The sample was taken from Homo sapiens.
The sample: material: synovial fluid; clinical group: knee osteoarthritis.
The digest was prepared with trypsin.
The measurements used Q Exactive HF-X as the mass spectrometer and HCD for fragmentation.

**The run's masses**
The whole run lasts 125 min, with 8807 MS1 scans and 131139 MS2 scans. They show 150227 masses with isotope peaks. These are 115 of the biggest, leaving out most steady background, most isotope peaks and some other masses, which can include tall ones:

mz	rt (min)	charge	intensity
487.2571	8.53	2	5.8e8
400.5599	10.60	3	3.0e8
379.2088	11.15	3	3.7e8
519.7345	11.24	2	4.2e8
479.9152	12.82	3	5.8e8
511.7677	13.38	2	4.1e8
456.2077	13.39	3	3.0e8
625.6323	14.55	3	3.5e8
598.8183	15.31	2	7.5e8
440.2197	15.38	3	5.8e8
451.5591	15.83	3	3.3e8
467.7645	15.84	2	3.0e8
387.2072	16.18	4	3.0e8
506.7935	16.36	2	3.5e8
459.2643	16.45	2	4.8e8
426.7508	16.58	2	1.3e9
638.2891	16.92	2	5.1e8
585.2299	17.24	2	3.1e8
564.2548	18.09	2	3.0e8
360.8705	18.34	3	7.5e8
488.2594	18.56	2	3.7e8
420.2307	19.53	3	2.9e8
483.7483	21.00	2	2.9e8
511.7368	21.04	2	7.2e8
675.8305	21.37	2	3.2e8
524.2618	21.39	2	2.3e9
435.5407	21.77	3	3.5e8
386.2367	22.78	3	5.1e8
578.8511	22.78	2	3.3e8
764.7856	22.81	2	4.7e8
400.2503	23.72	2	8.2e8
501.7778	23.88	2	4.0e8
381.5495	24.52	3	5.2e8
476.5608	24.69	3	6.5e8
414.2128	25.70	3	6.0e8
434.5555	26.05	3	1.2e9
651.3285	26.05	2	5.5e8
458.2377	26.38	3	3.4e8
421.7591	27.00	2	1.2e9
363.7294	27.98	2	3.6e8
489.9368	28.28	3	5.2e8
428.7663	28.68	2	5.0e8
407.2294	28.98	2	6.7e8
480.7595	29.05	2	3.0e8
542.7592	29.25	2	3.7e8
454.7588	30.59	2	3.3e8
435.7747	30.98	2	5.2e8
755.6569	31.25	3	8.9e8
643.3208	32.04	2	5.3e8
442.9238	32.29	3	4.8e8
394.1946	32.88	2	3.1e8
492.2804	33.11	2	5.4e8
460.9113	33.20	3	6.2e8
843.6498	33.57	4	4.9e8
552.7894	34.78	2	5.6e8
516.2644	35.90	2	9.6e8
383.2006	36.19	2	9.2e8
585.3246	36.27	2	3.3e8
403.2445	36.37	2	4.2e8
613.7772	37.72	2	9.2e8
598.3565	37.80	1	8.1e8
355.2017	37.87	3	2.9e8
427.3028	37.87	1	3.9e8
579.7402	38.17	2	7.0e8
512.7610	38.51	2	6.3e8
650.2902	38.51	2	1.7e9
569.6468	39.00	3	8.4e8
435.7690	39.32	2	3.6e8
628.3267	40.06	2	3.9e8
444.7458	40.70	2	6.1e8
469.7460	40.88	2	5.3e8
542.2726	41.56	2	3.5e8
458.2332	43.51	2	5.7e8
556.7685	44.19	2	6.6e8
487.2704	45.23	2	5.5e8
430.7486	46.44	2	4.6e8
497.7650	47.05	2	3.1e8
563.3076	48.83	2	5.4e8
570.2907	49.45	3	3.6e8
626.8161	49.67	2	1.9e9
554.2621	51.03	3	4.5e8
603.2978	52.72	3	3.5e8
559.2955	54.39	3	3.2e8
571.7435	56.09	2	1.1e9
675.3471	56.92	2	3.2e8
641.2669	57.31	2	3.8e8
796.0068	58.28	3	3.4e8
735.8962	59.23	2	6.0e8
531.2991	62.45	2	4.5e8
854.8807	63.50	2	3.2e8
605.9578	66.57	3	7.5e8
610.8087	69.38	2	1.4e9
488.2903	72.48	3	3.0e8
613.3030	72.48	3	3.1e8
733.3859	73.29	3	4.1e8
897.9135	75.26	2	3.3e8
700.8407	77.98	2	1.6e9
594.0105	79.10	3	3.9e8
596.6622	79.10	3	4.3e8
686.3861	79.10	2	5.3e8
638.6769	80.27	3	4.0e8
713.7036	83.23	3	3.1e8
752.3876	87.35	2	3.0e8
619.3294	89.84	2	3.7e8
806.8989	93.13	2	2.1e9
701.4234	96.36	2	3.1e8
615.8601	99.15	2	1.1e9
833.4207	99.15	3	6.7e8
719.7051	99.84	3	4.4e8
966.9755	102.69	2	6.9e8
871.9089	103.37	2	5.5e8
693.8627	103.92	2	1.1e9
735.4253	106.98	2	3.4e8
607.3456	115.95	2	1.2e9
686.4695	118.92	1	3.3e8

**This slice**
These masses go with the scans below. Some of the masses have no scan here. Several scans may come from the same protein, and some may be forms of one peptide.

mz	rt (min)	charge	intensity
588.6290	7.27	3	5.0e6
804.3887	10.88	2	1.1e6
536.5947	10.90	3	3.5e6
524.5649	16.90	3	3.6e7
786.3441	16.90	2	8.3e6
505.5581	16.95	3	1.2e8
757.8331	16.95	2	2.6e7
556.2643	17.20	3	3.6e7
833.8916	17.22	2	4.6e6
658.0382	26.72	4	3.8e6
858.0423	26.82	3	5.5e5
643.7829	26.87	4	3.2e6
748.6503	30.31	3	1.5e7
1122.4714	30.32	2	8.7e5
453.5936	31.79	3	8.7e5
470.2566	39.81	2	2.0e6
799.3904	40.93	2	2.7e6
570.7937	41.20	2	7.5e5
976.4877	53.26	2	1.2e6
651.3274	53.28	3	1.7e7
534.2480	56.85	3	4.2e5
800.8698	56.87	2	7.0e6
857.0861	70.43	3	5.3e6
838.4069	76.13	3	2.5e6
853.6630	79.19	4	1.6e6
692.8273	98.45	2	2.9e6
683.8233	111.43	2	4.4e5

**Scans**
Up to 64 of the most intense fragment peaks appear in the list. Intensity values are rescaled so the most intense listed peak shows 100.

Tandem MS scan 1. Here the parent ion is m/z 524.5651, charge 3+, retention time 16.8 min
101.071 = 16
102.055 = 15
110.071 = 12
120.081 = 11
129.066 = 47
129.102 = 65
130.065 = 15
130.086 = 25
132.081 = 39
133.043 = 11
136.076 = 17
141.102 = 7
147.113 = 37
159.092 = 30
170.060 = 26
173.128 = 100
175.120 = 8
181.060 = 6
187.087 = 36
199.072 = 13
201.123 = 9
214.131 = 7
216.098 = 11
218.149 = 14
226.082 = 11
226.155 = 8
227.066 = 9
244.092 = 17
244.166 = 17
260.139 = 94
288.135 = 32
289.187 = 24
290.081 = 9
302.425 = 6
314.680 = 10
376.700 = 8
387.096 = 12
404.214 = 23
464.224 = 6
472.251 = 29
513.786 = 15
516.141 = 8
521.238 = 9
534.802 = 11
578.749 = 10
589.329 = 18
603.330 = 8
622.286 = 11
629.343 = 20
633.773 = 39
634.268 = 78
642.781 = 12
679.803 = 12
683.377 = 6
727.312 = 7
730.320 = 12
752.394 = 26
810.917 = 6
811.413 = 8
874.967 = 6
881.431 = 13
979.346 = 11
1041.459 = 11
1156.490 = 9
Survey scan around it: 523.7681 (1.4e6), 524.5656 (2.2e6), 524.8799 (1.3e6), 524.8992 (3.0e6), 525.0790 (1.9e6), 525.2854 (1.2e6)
Candidates, best first:
* TWQDC(+57.02)EYK(+57.02)DAAK, 90%
Source protein: Kininogen-1 (KNG1, P01042)
Fragment ions:
a2	260.139
y10-NH3++	634.268
y1-H2O	129.102
y10-H2O++	633.773
y1	147.113
b2	288.135
imm(W)	159.092
y6	752.394
y1-NH3	130.086
y3	289.187
y4	404.214
y5	589.329
imm(Y)	136.076
int(QD)	244.092
imm(Q)	101.071
imm(E)	102.055
y2	218.149
y7	881.431
y10++	642.781
y8	1041.459
imm(C(cam))	133.043
int(QD-CO)	216.098
y9++	578.749
y2-NH3	201.123
y9	1156.490
y8++	521.238
int(C(+57.02)E)	290.081
y6++	376.700
y11-NH3++	727.312

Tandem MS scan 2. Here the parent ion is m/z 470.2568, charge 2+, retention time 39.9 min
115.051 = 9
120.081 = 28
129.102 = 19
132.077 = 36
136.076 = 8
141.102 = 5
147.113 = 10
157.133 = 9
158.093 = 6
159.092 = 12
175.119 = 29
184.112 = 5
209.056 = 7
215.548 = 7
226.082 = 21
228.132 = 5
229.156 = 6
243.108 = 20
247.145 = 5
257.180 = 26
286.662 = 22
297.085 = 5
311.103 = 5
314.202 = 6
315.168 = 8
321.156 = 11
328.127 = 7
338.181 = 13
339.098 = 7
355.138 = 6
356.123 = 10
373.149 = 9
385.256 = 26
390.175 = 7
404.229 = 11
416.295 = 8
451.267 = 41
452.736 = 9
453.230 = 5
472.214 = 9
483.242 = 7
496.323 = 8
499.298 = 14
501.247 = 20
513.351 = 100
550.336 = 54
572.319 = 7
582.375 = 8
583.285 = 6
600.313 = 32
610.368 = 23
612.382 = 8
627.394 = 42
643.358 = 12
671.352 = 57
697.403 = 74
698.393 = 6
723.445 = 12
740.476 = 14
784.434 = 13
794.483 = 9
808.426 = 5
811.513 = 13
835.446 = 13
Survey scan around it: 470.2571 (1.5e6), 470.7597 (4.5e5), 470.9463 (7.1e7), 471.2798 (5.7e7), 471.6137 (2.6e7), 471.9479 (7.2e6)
Candidates, best first:
* NQFVLYR, 99%
Source protein: Kininogen-1 (KNG1, P01042)
Fragment ions:
y5	697.403
y4	550.336
y3	451.267
y1	175.119
imm(F)	120.081
b2-NH3	226.082
b2	243.108
y2	338.181
y2-NH3	321.156
b3-NH3	373.149
b4-NH3	472.214
imm(Y)	136.076
b3	390.175
y1-NH3	158.093
y6-NH3	808.426

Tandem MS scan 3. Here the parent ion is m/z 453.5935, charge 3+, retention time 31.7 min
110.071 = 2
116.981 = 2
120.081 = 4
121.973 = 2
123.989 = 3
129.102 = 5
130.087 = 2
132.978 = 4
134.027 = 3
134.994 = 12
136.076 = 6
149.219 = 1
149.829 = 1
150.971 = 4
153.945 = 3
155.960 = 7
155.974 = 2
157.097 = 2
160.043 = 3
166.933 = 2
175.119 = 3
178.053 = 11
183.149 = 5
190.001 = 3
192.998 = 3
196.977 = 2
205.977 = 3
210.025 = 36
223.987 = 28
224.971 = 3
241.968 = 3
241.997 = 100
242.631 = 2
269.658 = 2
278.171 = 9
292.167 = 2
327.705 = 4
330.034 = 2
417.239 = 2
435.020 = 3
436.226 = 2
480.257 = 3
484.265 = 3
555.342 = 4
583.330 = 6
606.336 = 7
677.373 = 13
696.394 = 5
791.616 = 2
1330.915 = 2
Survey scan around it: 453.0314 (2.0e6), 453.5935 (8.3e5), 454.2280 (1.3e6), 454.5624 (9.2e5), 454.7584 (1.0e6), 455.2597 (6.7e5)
Candidates, best first:
* AQRQVVAGLNFR, 90%
Source protein: Kininogen-1 (KNG1, P01042)
Fragment ions:
y6	677.373
y5	606.336
b5	583.330
imm(F)	120.081
b4	484.265
y1	175.119
y3	436.226
b5++	292.167
b4++	242.631

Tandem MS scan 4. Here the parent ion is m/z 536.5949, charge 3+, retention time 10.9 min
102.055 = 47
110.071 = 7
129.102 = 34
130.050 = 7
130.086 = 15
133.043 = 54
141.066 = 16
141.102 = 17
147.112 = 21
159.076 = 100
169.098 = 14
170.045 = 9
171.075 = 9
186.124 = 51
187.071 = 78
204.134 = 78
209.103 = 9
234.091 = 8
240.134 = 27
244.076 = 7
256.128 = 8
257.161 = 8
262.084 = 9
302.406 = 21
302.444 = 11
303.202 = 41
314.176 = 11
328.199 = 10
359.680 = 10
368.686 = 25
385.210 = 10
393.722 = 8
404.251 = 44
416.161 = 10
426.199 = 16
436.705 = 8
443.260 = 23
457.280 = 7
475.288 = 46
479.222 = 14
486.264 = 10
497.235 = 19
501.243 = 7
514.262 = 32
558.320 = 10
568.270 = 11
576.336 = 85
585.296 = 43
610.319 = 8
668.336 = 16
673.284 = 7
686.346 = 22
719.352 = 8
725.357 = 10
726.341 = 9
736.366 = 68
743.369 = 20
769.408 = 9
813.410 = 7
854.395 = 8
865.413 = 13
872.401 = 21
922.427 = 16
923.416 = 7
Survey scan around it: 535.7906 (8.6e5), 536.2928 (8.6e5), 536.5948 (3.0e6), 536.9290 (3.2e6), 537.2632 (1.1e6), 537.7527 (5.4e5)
Candidates, best first:
* DAAK(+57.02)AATGEC(+57.02)TATVGK, 70%
* something unlisted, 30%
Source protein: Kininogen-1 (KNG1, P01042), if the peptide is right
Fragment ions:
a2	159.076
y6	576.336
b2	187.071
y2	204.134
y7	736.366
imm(C(cam))	133.043
y2-H2O	186.124
imm(E)	102.055
y5	475.288
y4	404.251
b6	585.296
y3	303.202
y1-H2O	129.102
b5	514.262
y7++	368.686
b7	686.346
y1	147.112
b9	872.401
b8	743.369
b5-NH3	497.235
b4-NH3	426.199
b7-H2O	668.336
y9	922.427
y1-NH3	130.086
y8	865.413
b6-NH3	568.270
y6-H2O	558.320
b8-H2O	725.357
y7-H2O++	359.680
a5	486.264
int(AAK(+57.02))	328.199
int(C(+57.02)T)	262.084
b8-NH3	726.341
int(AK(+57.02))	257.161
b9-H2O	854.395
b9++	436.705
int(C(+57.02)T-CO)	234.091
int(C(+57.02)T-H2O)	244.076
y5-H2O	457.280

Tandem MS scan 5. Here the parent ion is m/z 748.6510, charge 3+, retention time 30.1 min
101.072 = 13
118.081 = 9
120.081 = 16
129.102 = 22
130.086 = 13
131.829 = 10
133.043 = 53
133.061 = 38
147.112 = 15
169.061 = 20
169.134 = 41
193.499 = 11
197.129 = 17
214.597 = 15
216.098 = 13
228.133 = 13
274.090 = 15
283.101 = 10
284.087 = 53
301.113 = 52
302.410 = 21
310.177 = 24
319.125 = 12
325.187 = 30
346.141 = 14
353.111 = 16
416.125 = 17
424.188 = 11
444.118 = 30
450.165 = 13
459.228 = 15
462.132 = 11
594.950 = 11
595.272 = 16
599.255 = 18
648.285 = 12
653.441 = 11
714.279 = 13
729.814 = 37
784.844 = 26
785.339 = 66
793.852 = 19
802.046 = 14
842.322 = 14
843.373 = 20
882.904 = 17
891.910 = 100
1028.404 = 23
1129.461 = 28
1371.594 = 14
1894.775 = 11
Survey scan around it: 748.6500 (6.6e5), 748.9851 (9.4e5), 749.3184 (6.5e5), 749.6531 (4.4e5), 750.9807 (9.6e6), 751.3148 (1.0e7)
Candidates, best first:
* EGDC(+57.02)PVQSGK(+57.02)TWQDC(+57.02)EYK, 75%
* something unlisted, 25%
Source protein: Kininogen-1 (KNG1, P01042), if the peptide is right
Fragment ions:
y14++	891.910
y12-NH3++	785.339
imm(C(cam))	133.043
b3-H2O	284.087
int(PV-CO)	169.134
y11++	729.814
b4-H2O	444.118
int(PVQ)	325.187
y8	1129.461
y12-H2O++	784.844
y2	310.177
y7	1028.404
y1-H2O	129.102
b2-H2O	169.061
y13++	843.373
y12++	793.852
y4	599.255
int(PV)	197.129
y14-H2O++	882.904
y1	147.112
y10	1371.594
y6	842.322
y1-NH3	130.086
int(QS)	216.098
imm(Q)	101.072
int(VQ)	228.133
y5	714.279
y15+++	648.285
b4	462.132

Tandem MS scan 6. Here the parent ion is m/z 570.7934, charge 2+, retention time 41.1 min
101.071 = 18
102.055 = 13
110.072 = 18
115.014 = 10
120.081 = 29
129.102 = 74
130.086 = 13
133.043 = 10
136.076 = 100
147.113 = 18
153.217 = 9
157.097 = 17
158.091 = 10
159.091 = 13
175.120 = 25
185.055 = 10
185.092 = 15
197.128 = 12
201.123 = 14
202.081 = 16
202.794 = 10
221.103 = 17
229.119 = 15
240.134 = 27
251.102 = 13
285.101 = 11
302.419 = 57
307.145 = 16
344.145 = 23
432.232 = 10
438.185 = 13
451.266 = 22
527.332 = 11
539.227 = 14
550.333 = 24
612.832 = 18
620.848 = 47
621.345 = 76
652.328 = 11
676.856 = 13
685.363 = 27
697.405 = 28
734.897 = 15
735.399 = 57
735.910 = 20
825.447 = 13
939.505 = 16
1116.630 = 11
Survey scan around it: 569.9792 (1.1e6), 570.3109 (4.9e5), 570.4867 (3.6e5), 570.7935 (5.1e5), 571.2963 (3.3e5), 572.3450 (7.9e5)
Against scan 2, this peptide measures about 201.07 Da heavier. The peaks in common include that scan's y1, y3, y4 and y5.
Candidates, best first:
* SNNQFVLYR, 99%
Source protein: Kininogen-1 (KNG1, P01042)
Fragment ions:
imm(Y)	136.076
imm(F)	120.081
y5	697.405
y1	175.120
y4	550.333
y3	451.266
imm(Q)	101.071
b2	202.081
y7	939.505
y6	825.447
b2-NH3	185.055
y1-NH3	158.091

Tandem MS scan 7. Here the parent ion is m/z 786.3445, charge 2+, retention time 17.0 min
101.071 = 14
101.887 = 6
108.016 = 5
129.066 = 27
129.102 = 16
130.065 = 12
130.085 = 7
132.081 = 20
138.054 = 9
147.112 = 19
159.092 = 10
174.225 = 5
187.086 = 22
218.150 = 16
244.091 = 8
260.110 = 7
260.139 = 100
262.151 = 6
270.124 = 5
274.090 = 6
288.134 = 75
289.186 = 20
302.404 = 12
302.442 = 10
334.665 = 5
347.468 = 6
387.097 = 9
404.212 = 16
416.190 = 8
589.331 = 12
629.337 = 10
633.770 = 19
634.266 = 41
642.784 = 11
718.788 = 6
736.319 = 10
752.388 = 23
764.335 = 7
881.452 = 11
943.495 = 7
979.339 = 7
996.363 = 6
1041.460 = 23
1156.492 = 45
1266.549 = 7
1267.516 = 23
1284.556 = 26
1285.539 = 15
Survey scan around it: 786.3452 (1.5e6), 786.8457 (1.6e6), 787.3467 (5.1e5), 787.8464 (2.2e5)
The same neutral mass as scan 1, in a different charge state and at about the same time. Recurring here: that scan's y2, y3, y4, y5, y6, y8, y9 and y10++.
Candidates, best first:
* TWQDC(+57.02)EYK(+57.02)DAAK, 75%
* something unlisted, 25%
Source protein: Kininogen-1 (KNG1, P01042), if the peptide is right
Fragment ions:
a2	260.139
b2	288.134
y9	1156.492
y10-NH3++	634.266
y10	1284.556
y8	1041.460
y6	752.388
y10-NH3	1267.516
y3	289.186
y10-H2O++	633.770
y1	147.112
y1-H2O	129.102
y4	404.212
y2	218.150
imm(Q)	101.071
y5	589.331
y10++	642.784
y7	881.452
imm(W)	159.092
b3	416.190
int(QD)	244.091
y10-H2O	1266.549
y1-NH3	130.085
b2-H2O	270.124

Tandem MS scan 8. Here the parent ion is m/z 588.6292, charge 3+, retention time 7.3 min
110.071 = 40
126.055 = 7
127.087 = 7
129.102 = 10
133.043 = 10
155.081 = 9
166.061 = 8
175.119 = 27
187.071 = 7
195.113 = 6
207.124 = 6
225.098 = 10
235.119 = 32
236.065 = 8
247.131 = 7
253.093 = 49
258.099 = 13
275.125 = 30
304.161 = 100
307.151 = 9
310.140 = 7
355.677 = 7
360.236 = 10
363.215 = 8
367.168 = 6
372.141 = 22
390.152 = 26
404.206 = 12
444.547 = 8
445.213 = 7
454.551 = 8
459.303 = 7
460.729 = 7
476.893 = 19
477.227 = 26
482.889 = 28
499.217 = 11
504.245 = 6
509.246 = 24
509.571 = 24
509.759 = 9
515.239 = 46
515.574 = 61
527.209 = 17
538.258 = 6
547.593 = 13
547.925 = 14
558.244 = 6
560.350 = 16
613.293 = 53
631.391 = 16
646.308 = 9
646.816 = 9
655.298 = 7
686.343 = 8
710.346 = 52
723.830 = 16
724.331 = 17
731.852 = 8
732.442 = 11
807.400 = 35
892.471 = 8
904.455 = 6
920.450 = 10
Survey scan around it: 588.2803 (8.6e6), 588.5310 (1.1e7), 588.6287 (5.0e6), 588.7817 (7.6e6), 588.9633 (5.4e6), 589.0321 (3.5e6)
Candidates, best first:
* DAAK(+57.02)AATGEC(+57.02)TATVGKR, 35%
* something unlisted, 65%
Source protein: Kininogen-1 (KNG1, P01042), if the peptide is right
Fragment ions:
y1	175.119
y6	631.391
y5	560.350
y7	732.442
y3	360.236
imm(C(cam))	133.043
b7	686.343
y8	892.471
y4	459.303
b2	187.071
b11-H2O++	558.244

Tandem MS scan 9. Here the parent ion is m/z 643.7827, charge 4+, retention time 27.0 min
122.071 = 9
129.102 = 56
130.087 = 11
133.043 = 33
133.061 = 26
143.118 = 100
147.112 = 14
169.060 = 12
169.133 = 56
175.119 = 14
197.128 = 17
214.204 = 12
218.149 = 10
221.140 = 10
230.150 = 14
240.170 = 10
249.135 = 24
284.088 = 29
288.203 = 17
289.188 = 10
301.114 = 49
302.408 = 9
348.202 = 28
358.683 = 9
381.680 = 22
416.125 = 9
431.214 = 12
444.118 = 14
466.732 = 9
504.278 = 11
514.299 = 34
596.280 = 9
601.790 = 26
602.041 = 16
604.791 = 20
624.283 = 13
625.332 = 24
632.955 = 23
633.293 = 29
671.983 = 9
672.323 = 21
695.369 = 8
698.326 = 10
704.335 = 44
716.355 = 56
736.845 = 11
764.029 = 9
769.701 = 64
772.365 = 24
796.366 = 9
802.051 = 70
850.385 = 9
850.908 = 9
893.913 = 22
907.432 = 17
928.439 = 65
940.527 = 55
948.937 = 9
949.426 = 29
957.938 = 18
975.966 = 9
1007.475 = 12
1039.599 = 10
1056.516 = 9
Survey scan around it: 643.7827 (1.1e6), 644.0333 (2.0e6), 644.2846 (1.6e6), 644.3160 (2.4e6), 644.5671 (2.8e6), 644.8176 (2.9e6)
Compared with scan 1, the neutral mass is about 1000.43 Da heavier. Recurring here: scan 1's y1, y2 and y3.
Candidates, best first:
* EGDC(+57.02)PVQSGKTWQDC(+57.02)EYKDAAK, 90%
Source protein: Kininogen-1 (KNG1, P01042)
Fragment ions:
y1-H2O	129.102
y18+++	704.335
y5-H2O	514.299
imm(C(cam))	133.043
b3-H2O	284.088
y16-NH3++	949.426
y15++	893.913
y16++	957.938
y1	147.112
b4-H2O	444.118
y17++	1007.475
b2-H2O	169.060
y1-NH3	130.087
y3	289.188
y2	218.149
y16-H2O++	948.937
y15+++	596.280
y17+++	671.983
y14++	850.385
y6	695.369

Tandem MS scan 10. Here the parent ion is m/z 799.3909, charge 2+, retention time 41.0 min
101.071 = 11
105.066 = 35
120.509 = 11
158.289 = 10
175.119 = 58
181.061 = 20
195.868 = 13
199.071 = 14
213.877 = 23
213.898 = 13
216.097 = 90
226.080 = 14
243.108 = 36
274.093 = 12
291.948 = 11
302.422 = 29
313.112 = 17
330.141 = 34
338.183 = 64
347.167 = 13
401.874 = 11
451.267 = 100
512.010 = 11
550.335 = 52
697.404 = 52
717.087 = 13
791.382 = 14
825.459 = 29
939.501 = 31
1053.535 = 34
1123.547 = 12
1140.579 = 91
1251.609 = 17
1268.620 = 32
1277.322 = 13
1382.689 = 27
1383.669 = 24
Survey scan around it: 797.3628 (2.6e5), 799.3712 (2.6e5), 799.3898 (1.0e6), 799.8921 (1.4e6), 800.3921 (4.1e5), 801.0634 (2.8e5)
Compared with scan 6, the neutral mass is about 457.19 Da heavier. The peaks in common include scan 6's y1, y3, y4, y5, y6 and y7.
Candidates, best first:
* SQNQSNNQFVLYR, 99%
Source protein: Kininogen-1 (KNG1, P01042)
Fragment ions:
y3	451.267
y9	1140.579
b2	216.097
y2	338.183
y1	175.119
y5	697.404
y4	550.335
int(QN)	243.108
b3	330.141
y7	939.501
y6	825.459
y11	1382.689
b3-NH3	313.112
y10-NH3	1251.609
b2-NH3	199.071
y9-NH3	1123.547
imm(Q)	101.071

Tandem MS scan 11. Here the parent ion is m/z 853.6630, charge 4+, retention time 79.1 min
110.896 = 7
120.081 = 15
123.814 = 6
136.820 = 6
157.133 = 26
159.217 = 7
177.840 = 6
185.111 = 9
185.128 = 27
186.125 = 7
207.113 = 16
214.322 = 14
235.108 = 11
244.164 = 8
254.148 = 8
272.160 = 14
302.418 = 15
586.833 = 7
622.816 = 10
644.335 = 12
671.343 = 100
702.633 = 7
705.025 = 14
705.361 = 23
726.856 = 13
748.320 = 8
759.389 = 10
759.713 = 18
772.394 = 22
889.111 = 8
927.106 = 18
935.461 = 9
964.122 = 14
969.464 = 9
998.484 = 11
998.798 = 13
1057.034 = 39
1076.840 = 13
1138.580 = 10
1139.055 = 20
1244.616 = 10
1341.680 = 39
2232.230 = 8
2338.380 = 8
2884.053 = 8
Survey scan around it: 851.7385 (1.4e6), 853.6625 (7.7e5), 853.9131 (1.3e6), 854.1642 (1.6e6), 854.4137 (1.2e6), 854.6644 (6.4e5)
Candidates, best first:
* IASFSQNC(+57.02)DIYPGKDFVQPPTK(+57.02)IC(+57.02)VGC(+57.02)PR, 35%
* something unlisted, 65%
Source protein: Kininogen-1 (KNG1, P01042), if the peptide is right
Fragment ions:
y11++	671.343
y18++	1057.034
y11	1341.680
b2	185.128
a2	157.133
y18+++ isotope	705.361
int(SF-CO)	207.113
imm(F)	120.081
y18+++	705.025
b3	272.160
y12-NH3++	726.856
y25+++	998.484
int(SF)	235.108
y19+++	759.389
y10++	622.816
y10	1244.616
y19++	1138.580
y24+++	969.464
b3-H2O	254.148
a3	244.164
y6	748.320
int(GK)	186.125

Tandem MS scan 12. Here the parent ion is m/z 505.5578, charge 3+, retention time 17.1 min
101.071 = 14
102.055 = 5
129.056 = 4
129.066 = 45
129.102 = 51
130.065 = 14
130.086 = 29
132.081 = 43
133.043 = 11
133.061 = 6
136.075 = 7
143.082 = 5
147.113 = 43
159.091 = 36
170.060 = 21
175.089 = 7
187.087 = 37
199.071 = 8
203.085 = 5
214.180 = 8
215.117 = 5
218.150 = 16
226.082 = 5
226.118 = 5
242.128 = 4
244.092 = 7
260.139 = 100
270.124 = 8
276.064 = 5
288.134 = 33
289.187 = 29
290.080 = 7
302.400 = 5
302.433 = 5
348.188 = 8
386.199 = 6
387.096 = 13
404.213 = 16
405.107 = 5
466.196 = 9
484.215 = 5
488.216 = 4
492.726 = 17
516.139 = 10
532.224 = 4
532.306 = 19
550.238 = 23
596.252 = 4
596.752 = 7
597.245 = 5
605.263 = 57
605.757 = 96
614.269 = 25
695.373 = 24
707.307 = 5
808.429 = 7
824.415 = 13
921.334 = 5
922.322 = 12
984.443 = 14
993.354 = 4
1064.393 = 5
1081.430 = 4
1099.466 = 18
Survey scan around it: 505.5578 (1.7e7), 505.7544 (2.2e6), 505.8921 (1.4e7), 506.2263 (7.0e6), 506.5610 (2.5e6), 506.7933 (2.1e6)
Relative to scan 1, the neutral mass is about 57.02 Da lighter. Recurring here: scan 1's b2, y1, y2, y3 and y4. Shifted by that mass, divided by the ion's charge: scan 1's y5 to 532.306, y6 to 695.373, y6++ to 348.188, y7 to 824.415, y8 to 984.443.
Candidates, best first:
* TWQDC(+57.02)EYKDAAK, 99%
Source protein: Kininogen-1 (KNG1, P01042)
Fragment ions:
a2	260.139
y10-NH3++	605.757
y10-H2O++	605.263
y1-H2O	129.102
y1	147.113
imm(W)	159.091
b2	288.134
y1-NH3	130.086
y3	289.187
y10++	614.269
y6	695.373
y9++	550.238
y5	532.306
y9	1099.466
y8++	492.726
y2	218.150
y4	404.213
y8	984.443
imm(Q)	101.071
int(DC(+57.02)E-H2O)	387.096
y7	824.415
imm(C(cam))	133.043
y6++	348.188
b2-H2O	270.124
int(QD)	244.092
imm(Y)	136.075
int(C(+57.02)E)	290.080
y4-H2O	386.199
int(DC(+57.02)E)	405.107
int(DC(+57.02))	276.064
y8-NH3++	484.215
y11++	707.307
int(AA)	143.082
imm(E)	102.055

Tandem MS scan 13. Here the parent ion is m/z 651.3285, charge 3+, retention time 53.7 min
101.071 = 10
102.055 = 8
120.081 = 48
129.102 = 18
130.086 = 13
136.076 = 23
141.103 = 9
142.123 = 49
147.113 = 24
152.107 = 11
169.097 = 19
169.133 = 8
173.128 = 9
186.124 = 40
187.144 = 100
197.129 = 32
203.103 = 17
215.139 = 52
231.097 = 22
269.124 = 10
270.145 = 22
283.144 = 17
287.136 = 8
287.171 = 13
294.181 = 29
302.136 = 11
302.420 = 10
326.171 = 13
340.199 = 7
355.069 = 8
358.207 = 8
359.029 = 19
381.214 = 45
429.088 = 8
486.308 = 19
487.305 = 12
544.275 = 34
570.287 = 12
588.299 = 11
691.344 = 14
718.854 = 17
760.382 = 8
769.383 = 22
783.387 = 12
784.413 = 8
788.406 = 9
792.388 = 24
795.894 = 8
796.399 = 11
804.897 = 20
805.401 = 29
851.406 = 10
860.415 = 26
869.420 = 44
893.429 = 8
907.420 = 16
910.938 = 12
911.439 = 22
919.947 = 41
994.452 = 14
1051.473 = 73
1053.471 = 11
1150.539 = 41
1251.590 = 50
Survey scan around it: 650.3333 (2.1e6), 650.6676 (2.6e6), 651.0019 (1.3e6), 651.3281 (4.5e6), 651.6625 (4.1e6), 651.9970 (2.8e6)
Candidates, best first:
* ITEATK(+57.02)TVGSDTFYSFK, 90%
Source protein: Kininogen-1 (KNG1, P01042)
Fragment ions:
a2	187.144
y9	1051.473
b2	215.139
y11	1251.590
imm(F)	120.081
y3	381.214
y15++	869.420
y10	1150.539
y16++	919.947
y4	544.275
b2-H2O	197.129
y2	294.181
y14++ isotope	805.401
y15-H2O++	860.415
y1	147.113
y6	792.388
imm(Y)	136.076
int(TE)	231.097
y13++	769.383
y16-NH3++	911.439
y14++	804.897
y1-H2O	129.102
int(TE-CO)	203.103
y12++	718.854
y7	907.420
y8	994.452
y5	691.344
y1-NH3	130.086
int(TK(+57.02))	287.171
b3-H2O	326.171
y16-H2O++	910.938
int(TEA)	302.136
y14-H2O++ isotope	796.399
y13-H2O++	760.382
y14-H2O++	795.894
int(ATK(+57.02))	358.207
imm(E)	102.055
b7-H2O	784.413
int(ATK(+57.02)-H2O)	340.199

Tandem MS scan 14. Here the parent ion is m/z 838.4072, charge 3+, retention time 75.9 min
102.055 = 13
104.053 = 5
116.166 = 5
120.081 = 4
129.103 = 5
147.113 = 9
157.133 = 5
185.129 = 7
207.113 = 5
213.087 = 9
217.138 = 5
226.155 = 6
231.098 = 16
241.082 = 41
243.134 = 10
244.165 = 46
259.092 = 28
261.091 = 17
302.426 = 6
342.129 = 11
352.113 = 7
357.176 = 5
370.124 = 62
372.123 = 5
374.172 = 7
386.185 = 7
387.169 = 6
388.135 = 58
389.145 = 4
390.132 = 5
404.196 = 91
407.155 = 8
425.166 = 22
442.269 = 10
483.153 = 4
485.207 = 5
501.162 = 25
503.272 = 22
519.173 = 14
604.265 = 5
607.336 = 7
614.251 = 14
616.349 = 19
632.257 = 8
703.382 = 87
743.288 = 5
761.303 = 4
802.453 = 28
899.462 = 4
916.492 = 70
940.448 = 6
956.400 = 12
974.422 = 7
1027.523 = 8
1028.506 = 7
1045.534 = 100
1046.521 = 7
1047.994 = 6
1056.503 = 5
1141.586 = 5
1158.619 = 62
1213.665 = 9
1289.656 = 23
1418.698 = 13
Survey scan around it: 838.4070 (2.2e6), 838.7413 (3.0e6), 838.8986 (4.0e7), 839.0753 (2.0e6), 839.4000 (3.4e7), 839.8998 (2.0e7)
Candidates, best first:
* IASFSQN(+0.98)C(+57.02)DIYPGKDFVQPPTK, 30%
* something unlisted, 70%
Source protein: Kininogen-1 (KNG1, P01042), if the peptide is right
Fragment ions:
a3	244.165
y4	442.269
y11	1213.665
y1	147.113
y11++	607.336
b2	185.129
y18++	1047.994
y16++	940.448
a2	157.133
y1-H2O	129.103
imm(F)	120.081

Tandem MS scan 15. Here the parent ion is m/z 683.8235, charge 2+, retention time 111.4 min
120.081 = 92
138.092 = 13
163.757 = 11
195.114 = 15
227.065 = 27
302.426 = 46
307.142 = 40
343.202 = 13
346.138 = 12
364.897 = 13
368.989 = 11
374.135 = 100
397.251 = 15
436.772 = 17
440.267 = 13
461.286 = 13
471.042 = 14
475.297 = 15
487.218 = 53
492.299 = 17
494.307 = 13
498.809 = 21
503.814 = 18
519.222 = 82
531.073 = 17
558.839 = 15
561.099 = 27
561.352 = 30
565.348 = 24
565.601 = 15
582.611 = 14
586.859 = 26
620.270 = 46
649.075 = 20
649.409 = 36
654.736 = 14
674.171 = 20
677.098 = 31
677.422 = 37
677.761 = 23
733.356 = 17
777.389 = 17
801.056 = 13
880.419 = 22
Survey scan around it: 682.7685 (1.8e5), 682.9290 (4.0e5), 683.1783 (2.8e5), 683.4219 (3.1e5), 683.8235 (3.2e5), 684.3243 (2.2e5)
Candidates, best first:
* EN(-17.03)FLFLTPDC(+57.02)K, 70%
* something unlisted, 30%
Source protein: Kininogen-1 (KNG1, P01042), if the peptide is right
Fragment ions:
b3	374.135
imm(F)	120.081
y4	519.222
b4	487.218
y5	620.270
y2	307.142
b2	227.065
y7	880.419
y6	733.356
a3	346.138

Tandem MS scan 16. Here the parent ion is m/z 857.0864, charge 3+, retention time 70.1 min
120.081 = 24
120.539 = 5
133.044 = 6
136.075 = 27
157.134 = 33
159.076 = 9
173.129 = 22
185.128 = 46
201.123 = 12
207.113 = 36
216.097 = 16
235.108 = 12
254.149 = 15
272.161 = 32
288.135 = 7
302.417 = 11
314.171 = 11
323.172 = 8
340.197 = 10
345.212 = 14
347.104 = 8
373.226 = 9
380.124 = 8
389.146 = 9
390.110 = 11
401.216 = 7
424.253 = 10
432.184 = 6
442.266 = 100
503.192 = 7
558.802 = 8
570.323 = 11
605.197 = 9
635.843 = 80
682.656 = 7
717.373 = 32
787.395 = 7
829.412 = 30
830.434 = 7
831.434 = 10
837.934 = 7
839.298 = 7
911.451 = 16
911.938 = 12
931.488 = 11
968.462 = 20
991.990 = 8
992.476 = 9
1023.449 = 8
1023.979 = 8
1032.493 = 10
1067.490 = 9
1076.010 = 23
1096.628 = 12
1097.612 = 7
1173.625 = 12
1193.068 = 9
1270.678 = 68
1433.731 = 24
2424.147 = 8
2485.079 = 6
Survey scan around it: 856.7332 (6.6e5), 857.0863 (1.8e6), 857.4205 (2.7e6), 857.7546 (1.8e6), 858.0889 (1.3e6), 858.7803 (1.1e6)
Candidates, best first:
* IASFSQNC(+57.02)DIYPGK(+57.02)DFVQPPTK, 90%
Source protein: Kininogen-1 (KNG1, P01042)
Fragment ions:
y4	442.266
y11++	635.843
y11	1270.678
b2	185.128
int(SF-CO)	207.113
a2	157.134
b3	272.161
y12++	717.373
imm(Y)	136.075
y12	1433.731
imm(F)	120.081
y18++	1076.010
y16++	968.462
y15++	911.451
int(SQ)	216.097
b3-H2O	254.149
y3	345.212
int(SF)	235.108
y10	1173.625
y8	931.488
int(NC(+57.02)D)	390.110
y5	570.323
y4-H2O	424.253
y14++	831.434
int(PGK(+57.02))	340.197
y17++	1032.493
int(AS)	159.076
int(C(+57.02)DI)	389.146
y20++	1193.068
y18-NH3++	1067.490
int(QPP)	323.172
y17-NH3++	1023.979
y9++	558.802
int(NC(+57.02)DI)	503.192
b4-H2O	401.216
imm(C(cam))	133.044

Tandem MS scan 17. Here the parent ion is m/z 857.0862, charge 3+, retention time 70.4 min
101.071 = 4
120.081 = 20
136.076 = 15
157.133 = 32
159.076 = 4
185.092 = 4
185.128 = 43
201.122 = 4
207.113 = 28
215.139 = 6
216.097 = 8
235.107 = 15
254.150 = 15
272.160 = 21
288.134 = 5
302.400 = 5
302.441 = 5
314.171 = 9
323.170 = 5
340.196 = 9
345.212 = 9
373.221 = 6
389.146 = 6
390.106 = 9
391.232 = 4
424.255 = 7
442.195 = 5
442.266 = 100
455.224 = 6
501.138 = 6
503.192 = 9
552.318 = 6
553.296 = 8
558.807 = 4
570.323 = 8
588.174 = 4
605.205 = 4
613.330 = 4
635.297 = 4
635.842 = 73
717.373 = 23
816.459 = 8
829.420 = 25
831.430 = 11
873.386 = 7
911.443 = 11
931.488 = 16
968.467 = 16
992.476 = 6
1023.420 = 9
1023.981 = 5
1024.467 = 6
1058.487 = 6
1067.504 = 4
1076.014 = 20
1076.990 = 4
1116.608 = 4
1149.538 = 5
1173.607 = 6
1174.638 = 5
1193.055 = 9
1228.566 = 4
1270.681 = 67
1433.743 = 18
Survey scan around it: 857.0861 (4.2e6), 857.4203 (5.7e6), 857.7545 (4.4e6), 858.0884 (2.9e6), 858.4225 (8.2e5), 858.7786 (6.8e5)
Same precursor as scan 16 and at about the same time. Recurring here: that scan's y11++, y12, y12++, y14++, y15++, y16++, y18++ and y20++.
Candidates, best first:
* IASFSQNC(+57.02)DIYPGK(+57.02)DFVQPPTK, 75%
* something unlisted, 25%
Source protein: Kininogen-1 (KNG1, P01042), if the peptide is right
Fragment ions:
y4	442.266
y11++	635.842
y11	1270.681
b2	185.128
a2	157.133
int(SF-CO)	207.113
y12++	717.373
b3	272.160
y18++	1076.014
imm(F)	120.081
y12	1433.743
y8	931.488
y16++	968.467
imm(Y)	136.076
int(SF)	235.107
b3-H2O	254.150
y14++	831.430
y15++	911.443
int(PGK(+57.02))	340.196
b9	1023.420
y3	345.212
y20++	1193.055
int(NC(+57.02)D)	390.106
int(NC(+57.02)DI)	503.192
y5	570.323
y5-NH3	553.296
y7	816.459
int(SQ)	216.097
y4-H2O	424.255
int(C(+57.02)DI)	389.146
int(PGK(+57.02)D)	455.224
y5-H2O	552.318
y19++	1149.538
int(QPP)	323.170
y17-NH3++	1023.981
y18-NH3++	1067.504
y9++	558.807
y9	1116.608
y21++	1228.566
imm(Q)	101.071
int(AS)	159.076

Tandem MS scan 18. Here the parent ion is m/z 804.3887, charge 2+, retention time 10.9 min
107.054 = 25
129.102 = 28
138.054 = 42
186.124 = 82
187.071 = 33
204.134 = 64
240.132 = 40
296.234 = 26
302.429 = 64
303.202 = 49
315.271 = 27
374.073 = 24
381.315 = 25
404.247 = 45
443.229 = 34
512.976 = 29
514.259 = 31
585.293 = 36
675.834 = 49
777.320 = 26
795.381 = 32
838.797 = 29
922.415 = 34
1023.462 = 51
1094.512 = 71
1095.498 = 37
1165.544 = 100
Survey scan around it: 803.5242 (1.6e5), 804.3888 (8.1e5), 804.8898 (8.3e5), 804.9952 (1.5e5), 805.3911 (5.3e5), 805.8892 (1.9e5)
Candidates, best first:
* DAAK(+57.02)AATGEC(+57.02)TATVGK, 75%
* something unlisted, 25%
Source protein: Kininogen-1 (KNG1, P01042), if the peptide is right
Fragment ions:
y12	1165.544
y2-H2O	186.124
y11	1094.512
y2	204.134
y10	1023.462
y13++	675.834
y3	303.202
y4	404.247
b6	585.293
b4	443.229
y9	922.415
b2	187.071
precursor-H2O++	795.381
b5	514.259
y1-H2O	129.102

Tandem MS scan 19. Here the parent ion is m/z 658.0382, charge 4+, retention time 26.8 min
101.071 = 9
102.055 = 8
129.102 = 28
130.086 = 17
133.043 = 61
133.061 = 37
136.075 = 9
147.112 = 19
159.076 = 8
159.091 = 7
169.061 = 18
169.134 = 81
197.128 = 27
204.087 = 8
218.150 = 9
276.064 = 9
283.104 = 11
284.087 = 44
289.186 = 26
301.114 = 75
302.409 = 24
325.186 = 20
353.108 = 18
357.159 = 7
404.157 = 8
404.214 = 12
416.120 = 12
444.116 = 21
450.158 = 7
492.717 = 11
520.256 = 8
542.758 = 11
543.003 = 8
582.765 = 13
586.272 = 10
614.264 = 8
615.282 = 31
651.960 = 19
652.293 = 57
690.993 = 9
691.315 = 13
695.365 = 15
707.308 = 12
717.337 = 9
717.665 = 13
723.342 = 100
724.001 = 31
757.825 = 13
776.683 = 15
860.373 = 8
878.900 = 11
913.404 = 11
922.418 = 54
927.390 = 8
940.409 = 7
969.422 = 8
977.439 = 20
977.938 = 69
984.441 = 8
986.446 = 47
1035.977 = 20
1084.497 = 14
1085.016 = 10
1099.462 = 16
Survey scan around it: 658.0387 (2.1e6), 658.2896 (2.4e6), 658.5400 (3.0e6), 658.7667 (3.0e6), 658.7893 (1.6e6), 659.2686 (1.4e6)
Compared with scan 9, the neutral mass is about 57.02 Da heavier. Recurring here: scan 9's y1, y2, y3 and y6. Moved by the same mass, divided by the ion's charge: that scan's y14++ to 878.900, y15++ to 922.418, y15+++ to 615.282, y16++ to 986.446, y17++ to 1035.977.
Candidates, best first:
* EGDC(+57.02)PVQSGK(+57.02)TWQDC(+57.02)EYKDAAK, 70%
* something unlisted, 30%
Source protein: Kininogen-1 (KNG1, P01042), if the peptide is right
Fragment ions:
y18+++	723.342
int(PV-CO)	169.134
y16-NH3++	977.938
imm(C(cam))	133.043
y15++	922.418
y16++	986.446
b3-H2O	284.087
y15+++	615.282
y1-H2O	129.102
int(PV)	197.128
y3	289.186
b4-H2O	444.116
y16-H2O++	977.439
int(PVQ)	325.186
y17++	1035.977
y1	147.112
b2-H2O	169.061
y1-NH3	130.086
y9	1099.462
y19+++	776.683
y6	695.365
y18++	1084.497
y19++++	582.765
y12++	757.825
y4	404.214
y11++	707.308
y15-H2O++	913.404
y14++	878.900
y8++	492.717
y14+++	586.272
imm(Q)	101.071
y2	218.150
y17+++	690.993
int(DC(+57.02))	276.064
imm(Y)	136.075
y8	984.441
y10++	614.264
a2	159.076
a1	102.055
int(C(+57.02)PV)	357.159
imm(W)	159.091

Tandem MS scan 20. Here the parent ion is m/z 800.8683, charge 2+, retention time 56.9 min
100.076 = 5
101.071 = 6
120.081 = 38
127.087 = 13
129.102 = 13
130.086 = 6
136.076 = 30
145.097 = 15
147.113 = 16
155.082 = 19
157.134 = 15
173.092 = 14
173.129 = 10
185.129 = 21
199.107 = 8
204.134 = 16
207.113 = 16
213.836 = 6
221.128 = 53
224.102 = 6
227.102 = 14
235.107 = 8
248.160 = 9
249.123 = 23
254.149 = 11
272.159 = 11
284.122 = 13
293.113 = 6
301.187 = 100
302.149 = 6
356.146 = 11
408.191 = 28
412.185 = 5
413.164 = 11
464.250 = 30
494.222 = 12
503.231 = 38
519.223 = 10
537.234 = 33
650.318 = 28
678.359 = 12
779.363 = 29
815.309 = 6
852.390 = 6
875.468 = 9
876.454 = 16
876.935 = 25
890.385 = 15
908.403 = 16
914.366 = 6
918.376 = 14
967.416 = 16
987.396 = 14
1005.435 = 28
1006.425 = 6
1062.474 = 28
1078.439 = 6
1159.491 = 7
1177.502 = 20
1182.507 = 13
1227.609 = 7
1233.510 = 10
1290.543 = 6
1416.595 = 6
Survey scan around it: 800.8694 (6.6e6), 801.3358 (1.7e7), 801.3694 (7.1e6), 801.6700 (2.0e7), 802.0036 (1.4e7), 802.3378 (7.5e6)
Candidates, best first:
* IASFSQN(+0.98)C(+57.02)DIYPGK, 99%
Source protein: Kininogen-1 (KNG1, P01042)
Fragment ions:
y3	301.187
imm(F)	120.081
imm(Y)	136.076
y4	464.250
b2	185.129
y1	147.113
y2	204.134
y8	967.416
a2	157.134
y1-H2O	129.102
y10	1182.507
b3-H2O	254.149
b3	272.159
imm(Q)	101.071
y1-NH3	130.086
y7	852.390
y9-NH3	1078.439

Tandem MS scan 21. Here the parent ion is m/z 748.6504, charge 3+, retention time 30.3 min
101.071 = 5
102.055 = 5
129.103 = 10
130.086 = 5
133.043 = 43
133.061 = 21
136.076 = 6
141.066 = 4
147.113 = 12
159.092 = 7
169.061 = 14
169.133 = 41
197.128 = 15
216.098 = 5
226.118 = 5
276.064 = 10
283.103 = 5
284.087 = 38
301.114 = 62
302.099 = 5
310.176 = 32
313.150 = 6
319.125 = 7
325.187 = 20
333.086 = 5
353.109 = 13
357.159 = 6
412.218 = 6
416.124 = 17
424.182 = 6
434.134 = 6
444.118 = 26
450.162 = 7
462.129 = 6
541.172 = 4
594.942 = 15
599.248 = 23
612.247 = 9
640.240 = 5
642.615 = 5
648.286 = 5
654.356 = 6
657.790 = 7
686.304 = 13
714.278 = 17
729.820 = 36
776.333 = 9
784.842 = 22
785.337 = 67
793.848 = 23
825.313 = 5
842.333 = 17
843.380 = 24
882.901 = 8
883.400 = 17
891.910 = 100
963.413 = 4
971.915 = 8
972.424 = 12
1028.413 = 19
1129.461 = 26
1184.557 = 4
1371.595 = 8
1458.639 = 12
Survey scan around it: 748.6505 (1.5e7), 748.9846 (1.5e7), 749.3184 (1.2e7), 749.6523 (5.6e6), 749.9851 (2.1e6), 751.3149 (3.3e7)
Relative to scan 9, this peptide measures about 328.17 Da lighter. Shared peaks include scan 9's y1. Shifted by that mass, divided by the ion's charge: that scan's y14++ to 686.304 (y10++ here), y15++ to 729.820 (y11++ here), y16++ to 793.848 (y12++ here), y17++ to 843.380 (y13++ here).
Candidates, best first:
* EGDC(+57.02)PVQSGK(+57.02)TWQDC(+57.02)EYK, 90%
Source protein: Kininogen-1 (KNG1, P01042)
Fragment ions:
y14++	891.910
y12-NH3++	785.337
imm(C(cam))	133.043
int(PV-CO)	169.133
b3-H2O	284.087
y11++	729.820
y2	310.176
y8	1129.461
b4-H2O	444.118
y13++	843.380
y4	599.248
y12++	793.848
y12-H2O++	784.842
int(PVQ)	325.187
y7	1028.413
y6	842.333
y14-NH3++	883.400
y5	714.278
int(PV)	197.128
b2-H2O	169.061
y10++	686.304
y1	147.113
y11	1458.639
y15++ isotope	972.424
int(DC(+57.02))	276.064
y1-H2O	129.103
y15++	971.915
y10	1371.595
y14-H2O++	882.901
y9++	657.790
imm(W)	159.092
imm(Y)	136.076
int(C(+57.02)PV)	357.159
a4	434.134
b4	462.129
int(PVQSGK(+57.02))	654.356
int(PVQS)	412.218
a1	102.055
b3	302.099
imm(Q)	101.071
y15+++	648.286
y1-NH3	130.086
int(GDC(+57.02))	333.086
int(QS)	216.098
b6-H2O	640.240
y6-NH3	825.313
y15-NH3++	963.413
b5-H2O	541.172

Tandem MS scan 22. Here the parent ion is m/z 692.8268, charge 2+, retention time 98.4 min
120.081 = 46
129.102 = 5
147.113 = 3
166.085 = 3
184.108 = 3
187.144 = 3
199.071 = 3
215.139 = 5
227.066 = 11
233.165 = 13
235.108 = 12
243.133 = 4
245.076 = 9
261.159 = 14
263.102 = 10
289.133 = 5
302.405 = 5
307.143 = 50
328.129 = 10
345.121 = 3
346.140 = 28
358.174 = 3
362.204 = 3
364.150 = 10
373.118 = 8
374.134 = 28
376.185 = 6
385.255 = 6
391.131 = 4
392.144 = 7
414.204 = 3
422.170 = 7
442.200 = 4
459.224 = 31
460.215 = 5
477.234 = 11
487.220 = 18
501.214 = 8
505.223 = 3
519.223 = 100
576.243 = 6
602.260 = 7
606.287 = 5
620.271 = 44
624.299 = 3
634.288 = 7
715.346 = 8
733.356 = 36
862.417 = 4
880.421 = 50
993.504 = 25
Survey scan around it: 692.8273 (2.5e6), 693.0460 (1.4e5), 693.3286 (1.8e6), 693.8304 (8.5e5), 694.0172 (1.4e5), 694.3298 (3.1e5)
Candidates, best first:
* EN(+0.98)FLFLTPDC(+57.02)K, 98%
Source protein: Kininogen-1 (KNG1, P01042)
Fragment ions:
y4	519.223
y7	880.421
y2	307.143
imm(F)	120.081
y5	620.271
y6	733.356
b3-H2O	374.134
y8	993.504
b4-H2O	487.220
int(FL)	261.159
int(FL-CO)	233.165
int(N(+0.98)F-CO)	235.108
b2-H2O	227.066
a4	477.234
a3	364.150
int(N(+0.98)F)	263.102
b2	245.076
y6-H2O	715.346
y4-H2O	501.214
int(PDC(+57.02))	373.118
b3	392.144
y5-H2O	602.260
y3	422.170
b5-H2O	634.288
int(N(+0.98)FL)	376.185
y1-H2O	129.102
int(LT)	215.139
y2-H2O	289.133
y7-H2O	862.417
y1	147.113
int(LT-CO)	187.144
int(FLT)	362.204
b4	505.223
y6-H2O++	358.174

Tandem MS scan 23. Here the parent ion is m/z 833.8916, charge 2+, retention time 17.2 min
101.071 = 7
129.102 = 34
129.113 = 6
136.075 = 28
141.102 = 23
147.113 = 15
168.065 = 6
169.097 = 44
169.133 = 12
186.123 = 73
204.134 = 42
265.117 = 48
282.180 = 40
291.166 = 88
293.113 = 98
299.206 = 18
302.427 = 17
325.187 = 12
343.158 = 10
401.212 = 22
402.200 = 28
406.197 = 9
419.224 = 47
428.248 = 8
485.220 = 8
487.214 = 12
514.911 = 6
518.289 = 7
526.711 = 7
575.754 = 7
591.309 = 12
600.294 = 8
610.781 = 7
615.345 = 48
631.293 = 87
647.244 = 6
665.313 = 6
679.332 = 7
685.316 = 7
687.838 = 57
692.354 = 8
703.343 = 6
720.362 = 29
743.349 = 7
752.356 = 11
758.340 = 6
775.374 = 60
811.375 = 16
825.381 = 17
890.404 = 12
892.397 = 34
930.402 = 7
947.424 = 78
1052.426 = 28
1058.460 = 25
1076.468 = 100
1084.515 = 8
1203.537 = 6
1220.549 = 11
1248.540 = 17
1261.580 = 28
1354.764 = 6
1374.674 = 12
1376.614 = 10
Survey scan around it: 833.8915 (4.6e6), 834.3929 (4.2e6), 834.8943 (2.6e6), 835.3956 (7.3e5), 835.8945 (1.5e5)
Candidates, best first:
* YEIK(+57.02)EGDC(+57.02)PVQSGK, 90%
Source protein: Kininogen-1 (KNG1, P01042)
Fragment ions:
y10	1076.468
b2	293.113
y3	291.166
y11++	631.293
y9	947.424
y2-H2O	186.123
y7	775.374
y12++	687.838
a2	265.117
y6	615.345
y4	419.224
y2	204.134
y1-H2O	129.102
b7	892.397
b5	720.362
imm(Y)	136.075
y11	1261.580
b8	1052.426
y4-NH3	402.200
y10-H2O	1058.460
y4-H2O	401.212
int(IK(+57.02))	299.206
b10	1248.540
precursor-NH3++	825.381
y1	147.113
y8	890.404
y12	1374.674
int(PVQ)	325.187
int(K(+57.02)EGD)	487.214
b4	591.309
y13++	752.356
b11	1376.614
b3	406.197
int(EIK(+57.02))	428.248
int(C(+57.02)PVQ)	485.220
y13-H2O++	743.349
y5	518.289
imm(Q)	101.071
y9-NH3	930.402
y7-NH3	758.340

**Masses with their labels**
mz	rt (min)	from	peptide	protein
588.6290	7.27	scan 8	DAAK(+57.02)AATGEC(+57.02)TATVGKR (only a guess)	KNG1, if the peptide is right
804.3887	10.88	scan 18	DAAK(+57.02)AATGEC(+57.02)TATVGK (uncertain)	KNG1, if the peptide is right
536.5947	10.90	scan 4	DAAK(+57.02)AATGEC(+57.02)TATVGK (uncertain)	KNG1, if the peptide is right
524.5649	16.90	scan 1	TWQDC(+57.02)EYK(+57.02)DAAK	KNG1
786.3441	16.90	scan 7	TWQDC(+57.02)EYK(+57.02)DAAK (uncertain)	KNG1, if the peptide is right
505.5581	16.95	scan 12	TWQDC(+57.02)EYKDAAK	KNG1
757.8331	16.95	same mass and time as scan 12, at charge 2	TWQDC(+57.02)EYKDAAK	KNG1
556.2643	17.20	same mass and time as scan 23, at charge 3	YEIK(+57.02)EGDC(+57.02)PVQSGK	KNG1
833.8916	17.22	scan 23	YEIK(+57.02)EGDC(+57.02)PVQSGK	KNG1
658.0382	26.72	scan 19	EGDC(+57.02)PVQSGK(+57.02)TWQDC(+57.02)EYKDAAK (uncertain)	KNG1, if the peptide is right
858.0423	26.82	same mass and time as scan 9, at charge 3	EGDC(+57.02)PVQSGKTWQDC(+57.02)EYKDAAK	KNG1
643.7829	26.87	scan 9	EGDC(+57.02)PVQSGKTWQDC(+57.02)EYKDAAK	KNG1
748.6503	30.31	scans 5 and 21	EGDC(+57.02)PVQSGK(+57.02)TWQDC(+57.02)EYK	KNG1
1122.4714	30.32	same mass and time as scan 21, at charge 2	EGDC(+57.02)PVQSGK(+57.02)TWQDC(+57.02)EYK	KNG1
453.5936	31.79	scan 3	AQRQVVAGLNFR	KNG1
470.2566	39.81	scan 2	NQFVLYR	KNG1
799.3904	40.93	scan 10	SQNQSNNQFVLYR	KNG1
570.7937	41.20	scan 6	SNNQFVLYR	KNG1
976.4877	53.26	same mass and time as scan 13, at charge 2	ITEATK(+57.02)TVGSDTFYSFK	KNG1
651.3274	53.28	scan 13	ITEATK(+57.02)TVGSDTFYSFK	KNG1
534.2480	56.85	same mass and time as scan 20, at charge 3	IASFSQN(+0.98)C(+57.02)DIYPGK	KNG1
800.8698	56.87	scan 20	IASFSQN(+0.98)C(+57.02)DIYPGK	KNG1
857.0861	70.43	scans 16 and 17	IASFSQNC(+57.02)DIYPGK(+57.02)DFVQPPTK	KNG1
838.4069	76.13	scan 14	IASFSQN(+0.98)C(+57.02)DIYPGKDFVQPPTK (only a guess)	KNG1, if the peptide is right
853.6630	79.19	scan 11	IASFSQNC(+57.02)DIYPGKDFVQPPTK(+57.02)IC(+57.02)VGC(+57.02)PR (only a guess)	KNG1, if the peptide is right
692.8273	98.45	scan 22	EN(+0.98)FLFLTPDC(+57.02)K	KNG1
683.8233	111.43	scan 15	EN(-17.03)FLFLTPDC(+57.02)K (uncertain)	KNG1, if the peptide is right

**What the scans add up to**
- Scans 1, 2, 3, 6, 9, 10, 12, 13, 16, 20, 21, 22 and 23: 12 peptides of Kininogen-1 (KNG1, P01042). These scans cover residues 46-101, 185-196, 209-219 and 241-262 of its 644 residues. Scans 4, 5, 7, 8, 11, 14, 15, 17, 18 and 19 may belong here too.